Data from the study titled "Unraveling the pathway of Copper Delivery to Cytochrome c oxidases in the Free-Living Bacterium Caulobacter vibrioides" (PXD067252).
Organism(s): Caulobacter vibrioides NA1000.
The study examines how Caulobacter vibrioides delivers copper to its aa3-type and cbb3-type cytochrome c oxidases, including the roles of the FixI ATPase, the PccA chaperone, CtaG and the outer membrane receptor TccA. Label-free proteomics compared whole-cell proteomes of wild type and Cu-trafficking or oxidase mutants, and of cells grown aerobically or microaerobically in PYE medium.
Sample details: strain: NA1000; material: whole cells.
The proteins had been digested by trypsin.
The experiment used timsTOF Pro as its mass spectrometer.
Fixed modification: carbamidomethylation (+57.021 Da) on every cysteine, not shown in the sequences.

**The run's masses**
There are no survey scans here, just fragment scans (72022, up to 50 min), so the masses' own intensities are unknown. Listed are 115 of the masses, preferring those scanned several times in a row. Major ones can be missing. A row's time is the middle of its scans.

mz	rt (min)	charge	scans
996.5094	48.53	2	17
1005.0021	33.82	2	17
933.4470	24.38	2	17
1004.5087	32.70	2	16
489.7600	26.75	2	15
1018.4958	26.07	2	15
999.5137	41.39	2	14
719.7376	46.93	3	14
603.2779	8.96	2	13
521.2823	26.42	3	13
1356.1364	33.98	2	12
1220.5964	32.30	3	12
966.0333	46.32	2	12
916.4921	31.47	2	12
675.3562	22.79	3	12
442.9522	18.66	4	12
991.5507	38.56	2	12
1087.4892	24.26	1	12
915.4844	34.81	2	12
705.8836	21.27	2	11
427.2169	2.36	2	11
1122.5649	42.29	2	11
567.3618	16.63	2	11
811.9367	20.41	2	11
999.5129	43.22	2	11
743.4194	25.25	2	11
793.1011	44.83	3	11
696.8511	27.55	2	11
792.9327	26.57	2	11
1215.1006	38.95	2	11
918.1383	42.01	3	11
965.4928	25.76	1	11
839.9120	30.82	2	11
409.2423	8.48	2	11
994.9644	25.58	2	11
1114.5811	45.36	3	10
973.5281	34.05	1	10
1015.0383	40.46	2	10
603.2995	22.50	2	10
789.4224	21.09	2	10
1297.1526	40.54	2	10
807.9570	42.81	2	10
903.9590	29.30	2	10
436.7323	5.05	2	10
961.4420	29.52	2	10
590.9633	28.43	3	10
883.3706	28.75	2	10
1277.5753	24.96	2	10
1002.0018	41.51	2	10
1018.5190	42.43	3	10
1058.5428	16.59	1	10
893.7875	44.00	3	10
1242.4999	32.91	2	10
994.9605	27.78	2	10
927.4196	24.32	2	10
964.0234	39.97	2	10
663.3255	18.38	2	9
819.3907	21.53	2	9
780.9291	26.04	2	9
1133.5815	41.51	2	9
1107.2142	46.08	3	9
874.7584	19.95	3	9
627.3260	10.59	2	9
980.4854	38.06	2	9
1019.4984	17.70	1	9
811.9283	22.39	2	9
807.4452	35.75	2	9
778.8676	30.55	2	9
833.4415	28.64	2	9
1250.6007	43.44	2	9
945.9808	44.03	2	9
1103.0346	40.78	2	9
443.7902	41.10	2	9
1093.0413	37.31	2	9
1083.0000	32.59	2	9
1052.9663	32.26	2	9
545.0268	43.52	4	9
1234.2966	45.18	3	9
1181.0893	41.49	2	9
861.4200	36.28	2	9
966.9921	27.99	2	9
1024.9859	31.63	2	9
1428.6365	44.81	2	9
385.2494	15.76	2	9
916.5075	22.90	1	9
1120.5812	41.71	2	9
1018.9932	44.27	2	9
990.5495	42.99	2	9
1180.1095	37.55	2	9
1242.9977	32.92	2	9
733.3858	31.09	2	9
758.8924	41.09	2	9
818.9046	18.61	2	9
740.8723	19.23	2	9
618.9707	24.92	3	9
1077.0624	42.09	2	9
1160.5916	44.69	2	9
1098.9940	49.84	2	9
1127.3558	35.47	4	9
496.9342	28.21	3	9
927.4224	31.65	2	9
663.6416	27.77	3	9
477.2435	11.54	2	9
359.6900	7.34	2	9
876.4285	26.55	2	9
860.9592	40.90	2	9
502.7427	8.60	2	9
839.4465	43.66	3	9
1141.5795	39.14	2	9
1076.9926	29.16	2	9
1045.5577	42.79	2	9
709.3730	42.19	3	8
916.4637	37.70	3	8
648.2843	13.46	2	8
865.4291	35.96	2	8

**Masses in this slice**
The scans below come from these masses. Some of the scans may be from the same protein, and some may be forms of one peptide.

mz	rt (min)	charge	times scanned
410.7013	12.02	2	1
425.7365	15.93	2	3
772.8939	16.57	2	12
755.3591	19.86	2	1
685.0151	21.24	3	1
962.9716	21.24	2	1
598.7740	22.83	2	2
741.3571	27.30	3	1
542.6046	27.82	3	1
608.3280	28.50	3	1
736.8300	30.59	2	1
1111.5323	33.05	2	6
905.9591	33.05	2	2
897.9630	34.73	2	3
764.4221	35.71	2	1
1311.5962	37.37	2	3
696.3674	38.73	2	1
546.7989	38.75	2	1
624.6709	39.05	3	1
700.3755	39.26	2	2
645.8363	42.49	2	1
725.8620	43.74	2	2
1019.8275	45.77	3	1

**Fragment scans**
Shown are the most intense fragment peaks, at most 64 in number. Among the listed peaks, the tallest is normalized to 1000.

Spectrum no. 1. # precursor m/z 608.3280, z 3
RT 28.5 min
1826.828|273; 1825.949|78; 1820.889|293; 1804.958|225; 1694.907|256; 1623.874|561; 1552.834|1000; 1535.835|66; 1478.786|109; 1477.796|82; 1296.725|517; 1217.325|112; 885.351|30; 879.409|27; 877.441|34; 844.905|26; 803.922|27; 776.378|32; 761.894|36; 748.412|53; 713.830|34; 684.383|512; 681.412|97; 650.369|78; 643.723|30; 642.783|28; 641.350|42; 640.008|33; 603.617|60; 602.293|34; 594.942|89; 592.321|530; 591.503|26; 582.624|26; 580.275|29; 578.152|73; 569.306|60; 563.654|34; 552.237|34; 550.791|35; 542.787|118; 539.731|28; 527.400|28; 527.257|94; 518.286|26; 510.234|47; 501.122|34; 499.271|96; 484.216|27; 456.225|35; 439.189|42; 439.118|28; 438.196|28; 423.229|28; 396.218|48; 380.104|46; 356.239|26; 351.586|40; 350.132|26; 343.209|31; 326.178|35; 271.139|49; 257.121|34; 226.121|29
Peak annotations: y3+ at 343.209, y6+ at 681.412, y8++ at 499.271, y9++ at 542.787, y10++ at 592.321, y11+ at 1296.725, y12++ at 684.383, y13++ at 748.412, y14+ at 1552.834, y15+ at 1623.874, y16+ at 1694.907, b4+ at 271.139, b6+ at 456.225, b7+ at 527.257, y3-NH3+ at 326.178, y13-H2O+ at 1477.796, y13-NH3+ at 1478.786, y15-NH3++ at 803.922, b6-NH3+ at 439.189, b7-NH3+ at 510.234
Interpretation: GAAAGQAIVSCRPQLPAR
Est. probability: 99%
Other possibilities: nothing close

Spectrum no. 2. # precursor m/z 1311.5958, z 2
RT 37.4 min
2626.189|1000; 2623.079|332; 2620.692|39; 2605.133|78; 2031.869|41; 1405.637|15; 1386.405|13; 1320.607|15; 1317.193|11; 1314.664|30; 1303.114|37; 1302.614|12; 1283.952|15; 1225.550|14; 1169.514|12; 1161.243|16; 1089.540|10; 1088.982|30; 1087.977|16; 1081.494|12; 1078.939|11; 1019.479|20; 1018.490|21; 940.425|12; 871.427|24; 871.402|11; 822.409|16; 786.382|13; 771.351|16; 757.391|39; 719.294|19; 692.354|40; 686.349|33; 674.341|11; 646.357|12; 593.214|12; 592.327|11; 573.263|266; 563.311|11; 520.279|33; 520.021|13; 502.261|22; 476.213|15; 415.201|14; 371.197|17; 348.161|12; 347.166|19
Peak annotations: y3+ at 347.166, y4+ at 476.213, y5+ at 573.263, y6+ at 686.349, y7+ at 757.391, y8+ at 871.427, y9+ at 1018.490, y10+ at 1089.540, y14++ at 771.351, y18+ at 2031.869, y22++ at 1225.550, b5+ at 520.279, b7+ at 692.354, b10+ at 1081.494, b5-H2O+ at 502.261, b7-H2O+ at 674.341
Interpretation: TALYAATEEMHDEAAFNALPEGDR
Est. probability: 99%
Other possibilities: nothing close

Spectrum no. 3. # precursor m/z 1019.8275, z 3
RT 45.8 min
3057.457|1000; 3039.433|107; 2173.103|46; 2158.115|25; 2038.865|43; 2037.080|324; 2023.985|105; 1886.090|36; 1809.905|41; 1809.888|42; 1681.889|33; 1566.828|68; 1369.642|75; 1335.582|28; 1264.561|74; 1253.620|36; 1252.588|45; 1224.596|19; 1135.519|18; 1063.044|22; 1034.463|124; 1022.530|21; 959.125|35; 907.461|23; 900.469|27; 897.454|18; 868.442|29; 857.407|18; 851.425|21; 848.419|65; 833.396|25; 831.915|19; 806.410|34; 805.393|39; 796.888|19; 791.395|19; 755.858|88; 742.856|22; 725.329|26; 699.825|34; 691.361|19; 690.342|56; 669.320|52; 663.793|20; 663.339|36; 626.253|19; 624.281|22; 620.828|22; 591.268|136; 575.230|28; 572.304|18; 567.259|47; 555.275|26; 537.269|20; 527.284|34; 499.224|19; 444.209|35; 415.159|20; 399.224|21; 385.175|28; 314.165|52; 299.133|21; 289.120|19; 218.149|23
Peak annotations: y3+ at 444.209, y4+ at 591.268, y5+ at 690.342, y7+ at 848.419, y9+ at 1034.463, y10+ at 1135.519, y11+ at 1264.561, y12+ at 1335.582, b6+ at 555.275, b8+ at 669.320, b15++ at 755.858, b16++ at 805.393, b18++ at 897.454, b20+ at 2023.985, y11-NH3++ at 624.281, b6-H2O+ at 537.269, a6+ at 527.284, precursor+ at 3057.457
Interpretation: ADTGPIGGDLSHEFIVLAETGESAVFCHK
Est. probability: 90%
Other possibilities: nothing close

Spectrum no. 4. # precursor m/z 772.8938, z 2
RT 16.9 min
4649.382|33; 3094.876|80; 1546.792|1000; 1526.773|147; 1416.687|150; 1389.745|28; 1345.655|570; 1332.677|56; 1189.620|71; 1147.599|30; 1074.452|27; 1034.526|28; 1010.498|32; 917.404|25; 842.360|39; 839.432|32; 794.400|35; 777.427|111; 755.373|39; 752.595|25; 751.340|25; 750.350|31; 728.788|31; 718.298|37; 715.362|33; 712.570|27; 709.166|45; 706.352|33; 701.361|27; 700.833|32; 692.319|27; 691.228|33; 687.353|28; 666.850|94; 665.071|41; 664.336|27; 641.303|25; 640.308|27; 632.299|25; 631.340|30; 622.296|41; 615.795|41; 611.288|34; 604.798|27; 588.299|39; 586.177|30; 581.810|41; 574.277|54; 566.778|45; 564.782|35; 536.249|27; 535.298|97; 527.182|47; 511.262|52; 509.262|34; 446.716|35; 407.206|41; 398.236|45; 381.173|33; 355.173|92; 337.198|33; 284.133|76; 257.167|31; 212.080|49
Peak annotations: y3+ at 284.133, y4+ at 355.173, y6+ at 511.262, y7+ at 640.308, y10+ at 1010.498, y11++ at 574.277, y13+ at 1345.655, y14+ at 1416.687, b4+ at 398.236, b5+ at 535.298, b6+ at 664.336, b7+ at 777.427, b9+ at 1034.526, b12++ at 631.340, b13+ at 1332.677, b13++ at 666.850, y7-H2O+ at 622.296, y8-H2O+ at 750.350, y8-NH3+ at 751.340, y12-H2O++ at 615.795, b9-NH3++ at 509.262, internal APTH at 407.206, internal PTHEIQ at 706.352
Interpretation: KAPTHEIQEGVAAGH
Est. probability: 99%
Other possibilities: nothing close

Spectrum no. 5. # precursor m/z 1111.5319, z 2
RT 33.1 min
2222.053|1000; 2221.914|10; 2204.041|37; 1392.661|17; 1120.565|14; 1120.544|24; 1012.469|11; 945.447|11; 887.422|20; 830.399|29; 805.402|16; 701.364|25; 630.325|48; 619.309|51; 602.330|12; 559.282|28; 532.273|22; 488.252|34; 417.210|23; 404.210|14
Peak annotations: y4+ at 404.210, y6+ at 532.273, y7+ at 619.309, y9+ at 805.402, y12+ at 1120.544, y16+ at 1392.661, y23++ at 1012.469, b4+ at 417.210, b5+ at 488.252, b6+ at 559.282, b7+ at 630.325, b8+ at 701.364, b9+ at 830.399, b10+ at 887.422, a7+ at 602.330, precursor+ at 2222.053
Interpretation: PTAFAAAAEGGSASVESVSGADAAK
Est. probability: 90%
Other possibilities: nothing close

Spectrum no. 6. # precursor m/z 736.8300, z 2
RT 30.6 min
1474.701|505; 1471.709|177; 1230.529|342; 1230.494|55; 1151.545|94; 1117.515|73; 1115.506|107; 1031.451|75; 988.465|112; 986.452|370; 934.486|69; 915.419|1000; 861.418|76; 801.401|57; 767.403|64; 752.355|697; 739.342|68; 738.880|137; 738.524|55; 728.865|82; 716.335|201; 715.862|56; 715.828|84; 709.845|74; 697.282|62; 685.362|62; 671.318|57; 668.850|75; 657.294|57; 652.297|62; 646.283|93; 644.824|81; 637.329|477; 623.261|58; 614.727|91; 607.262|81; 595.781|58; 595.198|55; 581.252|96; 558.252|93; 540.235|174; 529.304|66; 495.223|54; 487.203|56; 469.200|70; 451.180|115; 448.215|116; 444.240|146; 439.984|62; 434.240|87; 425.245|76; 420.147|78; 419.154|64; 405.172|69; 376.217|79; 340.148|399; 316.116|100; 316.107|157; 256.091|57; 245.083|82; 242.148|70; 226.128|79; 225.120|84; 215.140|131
Peak annotations: y5+ at 637.329, y6+ at 752.355, y7+ at 915.419, y8+ at 986.452, y9+ at 1115.506, y9++ at 558.252, y10+ at 1230.529, b4+ at 487.203, y3-NH3+ at 434.240, b2-H2O+ at 225.120, b3-H2O+ at 340.148, a2+ at 215.140, internal DEA at 316.116
Interpretation: EIDEAYDGELYR
Est. probability: 99%
Other possibilities: nothing close

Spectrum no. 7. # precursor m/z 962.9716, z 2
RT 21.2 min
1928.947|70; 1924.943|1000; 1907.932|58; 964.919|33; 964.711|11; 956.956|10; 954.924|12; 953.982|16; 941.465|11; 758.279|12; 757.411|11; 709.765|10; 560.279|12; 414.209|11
Peak annotations: y5+ at 560.279, b3+ at 414.209, precursor-H2O++ at 953.982, precursor+ at 1924.943
Interpretation: QRETLQACVAHAQEAGR
Est. probability: 60%
Other possibilities: nothing close

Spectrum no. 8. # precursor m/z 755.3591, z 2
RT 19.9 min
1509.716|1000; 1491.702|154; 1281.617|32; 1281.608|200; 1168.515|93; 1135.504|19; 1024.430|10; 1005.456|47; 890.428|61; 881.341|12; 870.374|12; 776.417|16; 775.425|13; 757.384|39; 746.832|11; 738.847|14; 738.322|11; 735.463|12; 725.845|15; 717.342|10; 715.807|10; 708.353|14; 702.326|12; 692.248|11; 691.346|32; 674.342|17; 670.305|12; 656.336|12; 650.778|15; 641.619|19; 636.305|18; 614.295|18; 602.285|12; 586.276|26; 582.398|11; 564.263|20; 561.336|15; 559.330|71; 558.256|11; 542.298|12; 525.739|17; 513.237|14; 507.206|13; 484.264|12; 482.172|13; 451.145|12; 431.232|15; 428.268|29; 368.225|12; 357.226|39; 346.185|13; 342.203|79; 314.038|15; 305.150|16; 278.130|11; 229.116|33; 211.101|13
Peak annotations: y6+ at 559.330, y9+ at 890.428, y10+ at 1005.456, y11+ at 1168.515, y12+ at 1281.608, b2+ at 229.116, b3+ at 342.203, y6-NH3+ at 542.298, y7-H2O+ at 656.336, y8-H2O+ at 757.384, b5-H2O+ at 602.285, precursor+ at 1509.716, internal LYDD at 507.206
Interpretation: EVLYDDTDARGGAK
Est. probability: 90%
Other possibilities: nothing close

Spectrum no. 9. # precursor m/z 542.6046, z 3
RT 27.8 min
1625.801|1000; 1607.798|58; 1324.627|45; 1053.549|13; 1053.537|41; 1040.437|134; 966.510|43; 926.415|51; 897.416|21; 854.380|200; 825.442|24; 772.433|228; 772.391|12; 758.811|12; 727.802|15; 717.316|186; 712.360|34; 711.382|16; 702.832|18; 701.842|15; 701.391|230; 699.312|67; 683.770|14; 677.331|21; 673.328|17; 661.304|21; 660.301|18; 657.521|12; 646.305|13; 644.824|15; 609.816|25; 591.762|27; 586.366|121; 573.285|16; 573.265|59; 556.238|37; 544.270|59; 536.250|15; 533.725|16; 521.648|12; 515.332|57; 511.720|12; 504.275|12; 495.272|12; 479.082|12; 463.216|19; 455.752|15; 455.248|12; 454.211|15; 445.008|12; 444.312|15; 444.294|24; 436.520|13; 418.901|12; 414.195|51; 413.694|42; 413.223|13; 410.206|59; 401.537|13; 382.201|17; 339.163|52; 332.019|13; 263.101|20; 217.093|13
Peak annotations: y4+ at 515.332, y7++ at 455.752, precursor+ at 1625.801
Interpretation: M(ox)SPLDGVM(ox)FTQLVR
Est. probability: 25%
Other possibilities: nothing close

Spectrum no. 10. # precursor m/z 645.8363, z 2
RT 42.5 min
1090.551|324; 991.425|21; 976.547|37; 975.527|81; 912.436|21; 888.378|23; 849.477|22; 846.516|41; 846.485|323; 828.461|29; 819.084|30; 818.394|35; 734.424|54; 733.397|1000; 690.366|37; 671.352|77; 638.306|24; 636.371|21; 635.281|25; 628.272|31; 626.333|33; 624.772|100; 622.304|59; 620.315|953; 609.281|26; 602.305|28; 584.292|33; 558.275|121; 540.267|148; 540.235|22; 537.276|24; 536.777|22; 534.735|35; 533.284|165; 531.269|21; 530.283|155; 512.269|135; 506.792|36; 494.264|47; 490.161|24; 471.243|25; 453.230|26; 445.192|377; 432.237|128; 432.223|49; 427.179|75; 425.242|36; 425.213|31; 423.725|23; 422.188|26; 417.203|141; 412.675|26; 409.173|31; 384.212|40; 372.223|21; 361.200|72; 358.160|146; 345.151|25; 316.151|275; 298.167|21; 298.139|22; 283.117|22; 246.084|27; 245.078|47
Peak annotations: y2+ at 361.200, y3+ at 432.237, y4+ at 533.284, y5+ at 620.315, y6+ at 733.397, y7+ at 846.485, y8+ at 975.527, y9+ at 1090.551, b3+ at 316.151, b4+ at 445.192, b5+ at 558.275, b6+ at 671.352, y5-H2O+ at 602.305, y9-H2O++ at 536.777, b3-H2O+ at 298.139, b4-H2O+ at 427.179, b5-H2O+ at 540.267, a5+ at 530.283, internal DE at 245.078, internal LDE at 358.160, internal LDEI at 471.243, y9-H2O++ 13C at 537.276
Interpretation: SLDEILSTAWR
Est. probability: 99%
Other possibilities: nothing close

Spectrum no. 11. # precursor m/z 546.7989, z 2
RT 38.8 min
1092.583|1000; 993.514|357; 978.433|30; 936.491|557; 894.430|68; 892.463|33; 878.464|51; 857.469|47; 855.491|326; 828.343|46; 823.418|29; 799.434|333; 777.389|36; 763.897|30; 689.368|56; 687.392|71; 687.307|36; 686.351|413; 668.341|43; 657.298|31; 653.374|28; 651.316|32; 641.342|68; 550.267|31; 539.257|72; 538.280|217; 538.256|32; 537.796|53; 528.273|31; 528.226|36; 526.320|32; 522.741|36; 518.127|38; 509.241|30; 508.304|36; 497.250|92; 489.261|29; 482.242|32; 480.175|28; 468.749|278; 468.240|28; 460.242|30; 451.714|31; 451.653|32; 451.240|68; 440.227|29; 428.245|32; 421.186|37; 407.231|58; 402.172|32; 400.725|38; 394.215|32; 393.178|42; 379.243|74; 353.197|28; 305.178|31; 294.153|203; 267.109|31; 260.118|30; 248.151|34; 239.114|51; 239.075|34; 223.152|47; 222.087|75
Peak annotations: y3+ at 305.178, y6+ at 686.351, y7+ at 799.434, y8+ at 936.491, y8++ at 468.749, y9+ at 993.514, b3+ at 294.153, b6+ at 641.342, y6-H2O+ at 668.341, y8-NH3++ at 460.242, precursor-H2O++ at 537.796, precursor-NH3++ at 538.280, precursor+ at 1092.583, internal SFGT at 393.178
Interpretation: VGHIFSFGTK
Est. probability: 90%
Other possibilities: nothing close

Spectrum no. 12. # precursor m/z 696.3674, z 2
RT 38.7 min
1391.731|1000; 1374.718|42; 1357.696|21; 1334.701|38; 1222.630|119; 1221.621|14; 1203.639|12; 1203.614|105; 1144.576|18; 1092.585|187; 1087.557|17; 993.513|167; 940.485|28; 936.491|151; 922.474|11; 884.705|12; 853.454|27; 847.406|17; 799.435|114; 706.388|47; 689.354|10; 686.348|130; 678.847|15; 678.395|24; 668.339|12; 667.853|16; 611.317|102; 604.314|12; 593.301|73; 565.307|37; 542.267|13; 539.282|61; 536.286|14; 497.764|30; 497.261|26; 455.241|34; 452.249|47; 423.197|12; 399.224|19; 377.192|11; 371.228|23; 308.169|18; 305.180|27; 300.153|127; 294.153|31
Relative to scan 11, the neutral mass is about 299.14 Da heavier. Recurring here: that scan's y3+, y6+, y7+, y8+ and y9+. Shifted by that mass: scan 11's b3+ to 593.301 (b6+ here), b6+ to 940.485 (b9+ here).
Peak annotations: y3+ at 305.180, y4+ at 452.249, y5+ at 539.282, y6+ at 686.348, y7+ at 799.435, y8+ at 936.491, y9+ at 993.513, y9++ at 497.261, y10+ at 1092.585, y11+ at 1221.621, y11++ at 611.317, y12+ at 1334.701, y12++ at 667.853, b3+ at 300.153, b4+ at 399.224, b6+ at 593.301, b7+ at 706.388, b8+ at 853.454, b9+ at 940.485, b10+ at 1087.557, b11+ at 1144.576, y6-H2O+ at 668.339, y11-H2O+ at 1203.614, b9-H2O+ at 922.474, a4+ at 371.228, a6+ at 565.307, a7+ at 678.395, precursor+ at 1391.731, internal VGH at 294.153, internal GHI at 308.169, internal EVGH at 423.197, internal GHIF at 455.241, y9++ 13C at 497.764
Interpretation: GIEVGHIFSFGTK
Est. probability: 99%
Other possibilities: nothing close

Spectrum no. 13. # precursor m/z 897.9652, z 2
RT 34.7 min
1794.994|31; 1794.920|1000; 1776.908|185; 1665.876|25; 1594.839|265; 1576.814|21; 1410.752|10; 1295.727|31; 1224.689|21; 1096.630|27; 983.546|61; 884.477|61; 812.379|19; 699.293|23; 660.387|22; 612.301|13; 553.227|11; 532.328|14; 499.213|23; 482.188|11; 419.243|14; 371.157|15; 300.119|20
Peak annotations: y3+ at 419.243, y4+ at 532.328, y5+ at 660.387, y7+ at 884.477, y8+ at 983.546, y9+ at 1096.630, y10+ at 1224.689, y11+ at 1295.727, y12+ at 1410.752, y14+ at 1594.839, y15+ at 1665.876, b7+ at 699.293, b8+ at 812.379, b5-H2O+ at 482.188, b6-H2O+ at 553.227, precursor+ at 1794.920, internal PSD at 300.119, internal APSD at 371.157, internal PSDAQ at 499.213, internal PSDAQI at 612.301
Interpretation: EAPSDAQIVSHQLMLR
Est. probability: 99%
Other possibilities: nothing close

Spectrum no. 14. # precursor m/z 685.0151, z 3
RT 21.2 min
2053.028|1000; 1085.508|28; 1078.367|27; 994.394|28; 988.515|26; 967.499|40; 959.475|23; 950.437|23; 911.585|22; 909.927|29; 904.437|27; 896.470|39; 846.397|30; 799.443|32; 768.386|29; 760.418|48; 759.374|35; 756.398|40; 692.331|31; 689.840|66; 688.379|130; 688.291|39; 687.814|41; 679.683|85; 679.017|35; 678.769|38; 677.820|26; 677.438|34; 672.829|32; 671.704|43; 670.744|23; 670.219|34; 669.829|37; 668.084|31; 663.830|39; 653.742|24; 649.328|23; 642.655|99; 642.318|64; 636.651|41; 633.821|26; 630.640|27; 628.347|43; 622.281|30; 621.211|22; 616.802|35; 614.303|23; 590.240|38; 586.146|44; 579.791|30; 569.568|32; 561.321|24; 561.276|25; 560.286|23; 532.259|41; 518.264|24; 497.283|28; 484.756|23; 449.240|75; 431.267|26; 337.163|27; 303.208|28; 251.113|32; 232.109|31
Peak annotations: y2+ at 303.208, y4+ at 431.267, y6+ at 688.379, y8+ at 896.470, y9+ at 967.499, y12++ at 649.328, b5+ at 628.347, b6+ at 756.398, precursor-H2O+++ at 679.017, precursor+ at 2053.028
Interpretation: QRETLQACVAHAQEAGRK
Est. probability: 90%
Other possibilities: nothing close

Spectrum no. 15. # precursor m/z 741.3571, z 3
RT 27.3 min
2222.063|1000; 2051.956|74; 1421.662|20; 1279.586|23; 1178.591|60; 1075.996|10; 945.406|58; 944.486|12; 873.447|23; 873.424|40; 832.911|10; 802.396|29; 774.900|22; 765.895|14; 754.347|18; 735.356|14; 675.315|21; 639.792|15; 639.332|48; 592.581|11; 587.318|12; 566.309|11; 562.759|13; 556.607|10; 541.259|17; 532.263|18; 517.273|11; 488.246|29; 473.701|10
Peak annotations: y4+ at 488.246, y5+ at 587.318, y7+ at 802.396, y8+ at 873.447, y9+ at 944.486, y11+ at 1178.591, y12++ at 639.332, y14++ at 774.900, y18+ at 2051.956, y19++ at 1075.996, b8+ at 945.406, b11++ at 639.792, b12++ at 675.315, b14++ at 754.347, y10-H2O++ at 532.263, y14-H2O++ at 765.895, b10-NH3++ at 562.759, precursor-H2O+++ at 735.356, precursor+ at 2222.063
Interpretation: AVCLDDRDVPHAASQVTPDR
Est. probability: 99%
Other possibilities: nothing close

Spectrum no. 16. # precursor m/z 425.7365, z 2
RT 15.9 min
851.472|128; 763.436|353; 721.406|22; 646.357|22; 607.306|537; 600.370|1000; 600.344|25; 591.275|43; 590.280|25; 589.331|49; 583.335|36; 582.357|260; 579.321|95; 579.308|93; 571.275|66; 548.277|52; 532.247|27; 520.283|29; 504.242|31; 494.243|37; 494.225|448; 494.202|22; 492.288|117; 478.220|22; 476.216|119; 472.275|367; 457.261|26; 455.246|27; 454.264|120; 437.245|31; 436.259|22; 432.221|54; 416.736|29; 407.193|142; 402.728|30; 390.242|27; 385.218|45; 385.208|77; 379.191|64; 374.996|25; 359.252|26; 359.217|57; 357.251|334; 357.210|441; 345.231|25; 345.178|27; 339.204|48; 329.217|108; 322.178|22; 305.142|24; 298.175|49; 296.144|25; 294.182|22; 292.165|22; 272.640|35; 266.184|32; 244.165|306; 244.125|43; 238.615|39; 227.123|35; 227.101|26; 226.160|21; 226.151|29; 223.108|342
Peak annotations: y2+ at 244.165, y3+ at 357.251, y4+ at 472.275, y5+ at 600.370, y6+ at 763.436, b3+ at 379.191, b4+ at 494.225, b5+ at 607.306, y4-H2O+ at 454.264, y4-NH3+ at 455.246, y5-H2O+ at 582.357, y5-NH3+ at 583.335, b4-H2O+ at 476.216, b4-H2O++ at 238.615, b5-NH3+ at 590.280, a2+ at 223.108, a5+ at 579.308, precursor-H2O++ at 416.736, internal YK at 292.165, internal KDL at 357.210, internal YKD at 407.193
Interpretation: SYKDLPK
Est. probability: 99%
Other possibilities: nothing close

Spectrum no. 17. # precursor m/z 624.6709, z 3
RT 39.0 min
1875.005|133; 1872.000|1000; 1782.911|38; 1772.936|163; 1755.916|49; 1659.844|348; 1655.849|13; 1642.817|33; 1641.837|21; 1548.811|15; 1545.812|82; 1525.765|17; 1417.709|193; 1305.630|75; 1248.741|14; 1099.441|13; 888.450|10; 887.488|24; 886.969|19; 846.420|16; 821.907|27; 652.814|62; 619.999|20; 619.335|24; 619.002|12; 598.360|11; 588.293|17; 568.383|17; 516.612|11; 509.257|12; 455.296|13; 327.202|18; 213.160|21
Peak annotations: y9++ at 588.293, y10++ at 652.814, y11+ at 1417.709, y12+ at 1545.812, y13+ at 1659.844, y14+ at 1772.936, y14++ at 886.969, b2+ at 213.160, b3+ at 327.202, b4+ at 455.296, b5+ at 568.383, y13-H2O+ at 1641.837, y13-NH3+ at 1642.817, y13-NH3++ at 821.907, y14-NH3+ at 1755.916, precursor-NH3+++ at 619.002, precursor+ at 1872.000, precursor-NH3+++ 13C at 619.335
Interpretation: VLNKIEQIVREEMDR
Est. probability: 90%
Other possibilities: nothing close

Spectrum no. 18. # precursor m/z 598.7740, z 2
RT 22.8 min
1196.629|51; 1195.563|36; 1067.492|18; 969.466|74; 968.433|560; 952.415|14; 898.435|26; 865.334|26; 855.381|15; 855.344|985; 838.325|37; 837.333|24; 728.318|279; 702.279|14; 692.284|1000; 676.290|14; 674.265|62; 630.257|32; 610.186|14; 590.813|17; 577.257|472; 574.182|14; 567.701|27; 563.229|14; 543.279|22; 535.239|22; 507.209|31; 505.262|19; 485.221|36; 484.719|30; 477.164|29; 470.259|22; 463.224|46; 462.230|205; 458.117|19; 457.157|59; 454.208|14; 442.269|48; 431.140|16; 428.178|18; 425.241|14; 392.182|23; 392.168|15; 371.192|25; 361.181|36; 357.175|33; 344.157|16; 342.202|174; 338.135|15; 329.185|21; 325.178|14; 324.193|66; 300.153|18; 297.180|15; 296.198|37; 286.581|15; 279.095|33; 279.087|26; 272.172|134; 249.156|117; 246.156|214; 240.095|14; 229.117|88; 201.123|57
Against scan 8, this peptide measures about 313.17 Da lighter. The peaks in common include scan 8's b2+ and b3+. Moved by the same mass: that scan's y6+ to 246.156 (y2+ here), y9+ to 577.257 (y5+ here), y10+ to 692.284 (y6+ here), y11+ to 855.344 (y7+ here), y12+ to 968.433 (y8+ here).
Peak annotations: y2+ at 246.156, y3+ at 361.181, y4+ at 462.230, y5+ at 577.257, y6+ at 692.284, y7+ at 855.344, y7++ at 428.178, y8+ at 968.433, y8++ at 484.719, y9+ at 1067.492, b2+ at 229.117, b3+ at 342.202, b4+ at 505.262, y3-NH3+ at 344.157, y6-H2O+ at 674.265, y6-NH3++ at 338.135, y7-H2O+ at 837.333, y7-NH3+ at 838.325, b3-H2O+ at 324.193, a2+ at 201.123, internal YD at 279.095, internal LYD at 392.182, internal LYDD at 507.209, y8++ 13C at 485.221
Interpretation: EVLYDDTDAR
Est. probability: 99%
Other possibilities: nothing close
Looks chimeric with: VEAGIPEDDPR, 2+, precursor 599.29. Ions: y2+ at 272.172, b3+ at 300.153, b4+ at 357.175, b5+ at 470.259, y6+ at 728.318, y9+ at 969.466

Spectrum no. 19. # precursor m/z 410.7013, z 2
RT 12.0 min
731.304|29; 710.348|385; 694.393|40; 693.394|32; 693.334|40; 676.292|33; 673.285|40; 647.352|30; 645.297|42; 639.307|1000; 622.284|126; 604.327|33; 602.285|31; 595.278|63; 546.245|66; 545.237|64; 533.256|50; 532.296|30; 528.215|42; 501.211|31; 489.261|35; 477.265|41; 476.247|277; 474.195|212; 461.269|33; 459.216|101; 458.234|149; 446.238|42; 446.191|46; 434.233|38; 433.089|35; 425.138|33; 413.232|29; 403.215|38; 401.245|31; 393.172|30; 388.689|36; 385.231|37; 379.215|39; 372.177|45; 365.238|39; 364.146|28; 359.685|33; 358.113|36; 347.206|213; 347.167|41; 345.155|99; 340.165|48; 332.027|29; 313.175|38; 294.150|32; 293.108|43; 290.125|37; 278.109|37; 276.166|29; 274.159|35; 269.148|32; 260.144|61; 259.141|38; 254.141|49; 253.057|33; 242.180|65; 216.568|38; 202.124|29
Peak annotations: none
Interpretation: not identified

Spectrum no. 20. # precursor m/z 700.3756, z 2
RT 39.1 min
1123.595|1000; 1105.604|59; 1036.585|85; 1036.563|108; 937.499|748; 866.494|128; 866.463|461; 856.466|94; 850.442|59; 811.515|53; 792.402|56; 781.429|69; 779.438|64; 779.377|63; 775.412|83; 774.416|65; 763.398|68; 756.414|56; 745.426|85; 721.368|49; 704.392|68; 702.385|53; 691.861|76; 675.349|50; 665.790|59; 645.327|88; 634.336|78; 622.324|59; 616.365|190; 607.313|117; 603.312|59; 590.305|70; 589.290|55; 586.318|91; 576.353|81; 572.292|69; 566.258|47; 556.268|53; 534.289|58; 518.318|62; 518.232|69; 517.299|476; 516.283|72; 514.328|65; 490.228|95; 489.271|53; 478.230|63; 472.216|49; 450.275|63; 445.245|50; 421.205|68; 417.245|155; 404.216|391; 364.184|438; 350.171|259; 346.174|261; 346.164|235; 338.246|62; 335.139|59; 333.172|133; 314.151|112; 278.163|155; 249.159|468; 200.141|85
Peak annotations: y3+ at 333.172, y4+ at 404.216, y5+ at 517.299, y6+ at 616.365, y7+ at 779.438, y8+ at 866.463, y9+ at 937.499, y10+ at 1036.563, y11+ at 1123.595, b3+ at 364.184, b5+ at 534.289, y11-H2O+ at 1105.604, b3-H2O+ at 346.174, b4-H2O+ at 445.245, b5-H2O+ at 516.283, b6-H2O+ at 603.312, a2+ at 249.159, precursor-NH3++ at 691.861, internal SYV at 350.171, internal VASY at 421.205
Interpretation: YISVASYVLAGEK
Est. probability: 99%
Other possibilities: nothing close

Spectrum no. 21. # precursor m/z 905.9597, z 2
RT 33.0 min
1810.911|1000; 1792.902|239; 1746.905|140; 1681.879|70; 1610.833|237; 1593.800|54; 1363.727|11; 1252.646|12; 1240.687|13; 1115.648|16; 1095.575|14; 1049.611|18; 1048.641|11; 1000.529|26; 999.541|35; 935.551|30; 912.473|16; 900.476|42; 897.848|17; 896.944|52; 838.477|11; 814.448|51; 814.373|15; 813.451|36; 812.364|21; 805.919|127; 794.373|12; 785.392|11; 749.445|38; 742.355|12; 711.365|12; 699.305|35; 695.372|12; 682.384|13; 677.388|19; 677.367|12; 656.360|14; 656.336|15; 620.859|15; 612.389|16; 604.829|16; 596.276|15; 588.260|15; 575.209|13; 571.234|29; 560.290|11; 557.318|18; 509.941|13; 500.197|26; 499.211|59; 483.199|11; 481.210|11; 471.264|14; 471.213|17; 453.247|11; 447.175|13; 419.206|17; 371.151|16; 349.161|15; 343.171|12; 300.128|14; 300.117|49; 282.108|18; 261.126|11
Compared with scan 13, the neutral mass is about 15.99 Da heavier. Recurring here: scan 13's b7+ and b8+. Shifted by that mass: that scan's y7+ to 900.476, y8+ to 999.541, y10+ to 1240.687, y14+ to 1610.833, y15+ to 1681.879.
Peak annotations: y6+ at 813.451, y7+ at 900.476, y8+ at 999.541, y10+ at 1240.687, y11++ at 656.360, y14+ at 1610.833, y14++ at 805.919, y15+ at 1681.879, b5+ at 500.197, b6+ at 571.234, b7+ at 699.305, b8+ at 812.364, y6-CH4SO+ at 749.445, y14-NH3+ at 1593.800, b8-H2O+ at 794.373, precursor-H2O++ at 896.944, precursor+ at 1810.911, internal PSD-H2O at 282.108, internal PSD at 300.117
Interpretation: EAPSDAQIVSHQLM(ox)LR
Est. probability: 99%
Other possibilities: nothing close

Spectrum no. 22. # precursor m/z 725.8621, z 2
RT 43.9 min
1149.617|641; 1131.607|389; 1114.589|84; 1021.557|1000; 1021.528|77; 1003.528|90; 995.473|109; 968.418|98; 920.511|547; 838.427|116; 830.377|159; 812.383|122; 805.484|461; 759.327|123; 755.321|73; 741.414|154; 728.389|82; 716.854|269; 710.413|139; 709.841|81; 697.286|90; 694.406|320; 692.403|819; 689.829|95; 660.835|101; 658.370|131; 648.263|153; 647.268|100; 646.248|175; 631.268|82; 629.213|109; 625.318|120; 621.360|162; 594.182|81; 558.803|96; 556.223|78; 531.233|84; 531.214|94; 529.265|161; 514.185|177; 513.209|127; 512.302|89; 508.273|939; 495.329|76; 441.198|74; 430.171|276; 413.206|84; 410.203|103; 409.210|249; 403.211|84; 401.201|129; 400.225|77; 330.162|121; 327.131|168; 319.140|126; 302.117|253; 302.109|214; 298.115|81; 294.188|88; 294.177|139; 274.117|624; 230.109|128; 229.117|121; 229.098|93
Peak annotations: y2+ at 294.177, y3+ at 409.210, y4+ at 508.273, y5+ at 621.360, y6+ at 692.403, y7+ at 805.484, y8+ at 920.511, y9+ at 1021.557, y10+ at 1149.617, b2+ at 302.117, b3+ at 430.171, b4+ at 531.214, b5+ at 646.248, b6+ at 759.327, b7+ at 830.377, y9-H2O+ at 1003.528, y10-H2O+ at 1131.607, b4-H2O+ at 513.209, b4-NH3+ at 514.185, b5-NH3+ at 629.213, a2+ at 274.117, precursor-H2O++ at 716.854, internal DI at 229.117, internal TDIA at 401.201
Interpretation: DWQTDIAIVDFK
Est. probability: 99%
Other possibilities: nothing close

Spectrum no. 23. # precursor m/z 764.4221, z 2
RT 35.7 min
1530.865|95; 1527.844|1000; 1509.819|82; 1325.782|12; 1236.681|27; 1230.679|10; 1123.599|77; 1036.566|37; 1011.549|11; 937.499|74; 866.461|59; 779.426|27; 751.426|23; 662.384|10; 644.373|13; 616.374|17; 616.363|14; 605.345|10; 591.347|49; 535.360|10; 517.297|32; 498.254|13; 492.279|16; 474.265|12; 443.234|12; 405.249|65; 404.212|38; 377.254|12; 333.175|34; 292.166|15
Relative to scan 20, the neutral mass is about 128.09 Da heavier. The peaks in common include that scan's y4+, y5+, y6+, y7+, y8+, y9+, y10+ and y11+. Shifted by that mass: that scan's b3+ to 492.279 (b4+ here), b5+ to 662.384 (b6+ here).
Peak annotations: y3+ at 333.175, y4+ at 404.212, y5+ at 517.297, y6+ at 616.363, y7+ at 779.426, y8+ at 866.461, y9+ at 937.499, y10+ at 1036.566, y11+ at 1123.599, y12+ at 1236.681, b2+ at 292.166, b3+ at 405.249, b4+ at 492.279, b5+ at 591.347, b6+ at 662.384, b9+ at 1011.549, b4-H2O+ at 474.265, b6-H2O+ at 644.373, a3+ at 377.254, precursor+ at 1527.844
Interpretation: KYISVASYVLAGEK
Est. probability: 99%
Other possibilities: nothing close

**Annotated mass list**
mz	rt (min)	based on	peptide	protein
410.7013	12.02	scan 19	unknown	-
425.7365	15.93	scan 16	SYKDLPK	proS
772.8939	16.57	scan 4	KAPTHEIQEGVAAGH	Transporter, major facilitator superfamily (A0A0H3C7F8)
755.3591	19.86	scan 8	EVLYDDTDARGGAK	proS
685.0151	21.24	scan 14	QRETLQACVAHAQEAGRK	PTS system, IIA component (A0A0H3C6B5)
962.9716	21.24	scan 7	QRETLQACVAHAQEAGR (uncertain)	PTS system, IIA component (A0A0H3C6B5), if the peptide is right
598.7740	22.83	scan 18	EVLYDDTDAR	proS
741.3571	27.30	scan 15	AVCLDDRDVPHAASQVTPDR	hfaE
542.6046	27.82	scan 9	M(ox)SPLDGVM(ox)FTQLVR (only a guess)	a variant or close relative of cleC, if the peptide is right
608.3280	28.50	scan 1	GAAAGQAIVSCRPQLPAR	hfaE
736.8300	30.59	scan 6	EIDEAYDGELYR	hfaE
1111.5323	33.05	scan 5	PTAFAAAAEGGSASVESVSGADAAK	Electron transfer flavoprotein subunit alpha (A0A0H3C7R1)
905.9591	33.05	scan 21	EAPSDAQIVSHQLM(ox)LR	proS
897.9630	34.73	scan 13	EAPSDAQIVSHQLMLR	proS
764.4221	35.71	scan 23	KYISVASYVLAGEK	PTS system, IIA component (A0A0H3C6B5)
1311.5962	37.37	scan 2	TALYAATEEMHDEAAFNALPEGDR	proS
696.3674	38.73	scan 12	GIEVGHIFSFGTK	proS
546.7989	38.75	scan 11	VGHIFSFGTK	proS
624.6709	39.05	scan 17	VLNKIEQIVREEMDR	proS
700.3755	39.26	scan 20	YISVASYVLAGEK	PTS system, IIA component (A0A0H3C6B5)
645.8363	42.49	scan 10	SLDEILSTAWR	UDP-glucose 4-epimerase (A0A0H3C4G6)
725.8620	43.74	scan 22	DWQTDIAIVDFK	cleC
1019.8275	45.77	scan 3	ADTGPIGGDLSHEFIVLAETGESAVFCHK	proS

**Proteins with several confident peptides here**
- Scans 1, 6 and 15: 3 peptides of Holdfast attachment protein (hfaE, A0A0H3C9U6). These scans cover residues 164-195 and 237-254 of its 309 residues.
- Scans 2, 3, 8, 11, 12, 13, 16, 17, 18 and 21: 9 peptides of Proline--tRNA ligase (proS, B8GWT1). These scans cover residues 13-28, 49-63, 124-130, 197-225, 252-275, 280-292 and 377-390 of its 443 residues.
- Scans 14, 20 and 23: 3 peptides of PTS system, IIA component (CCNA_00240, A0A0H3C6B5). These scans cover residues 105-135 of its 135 residues. Scan 7 may belong here too.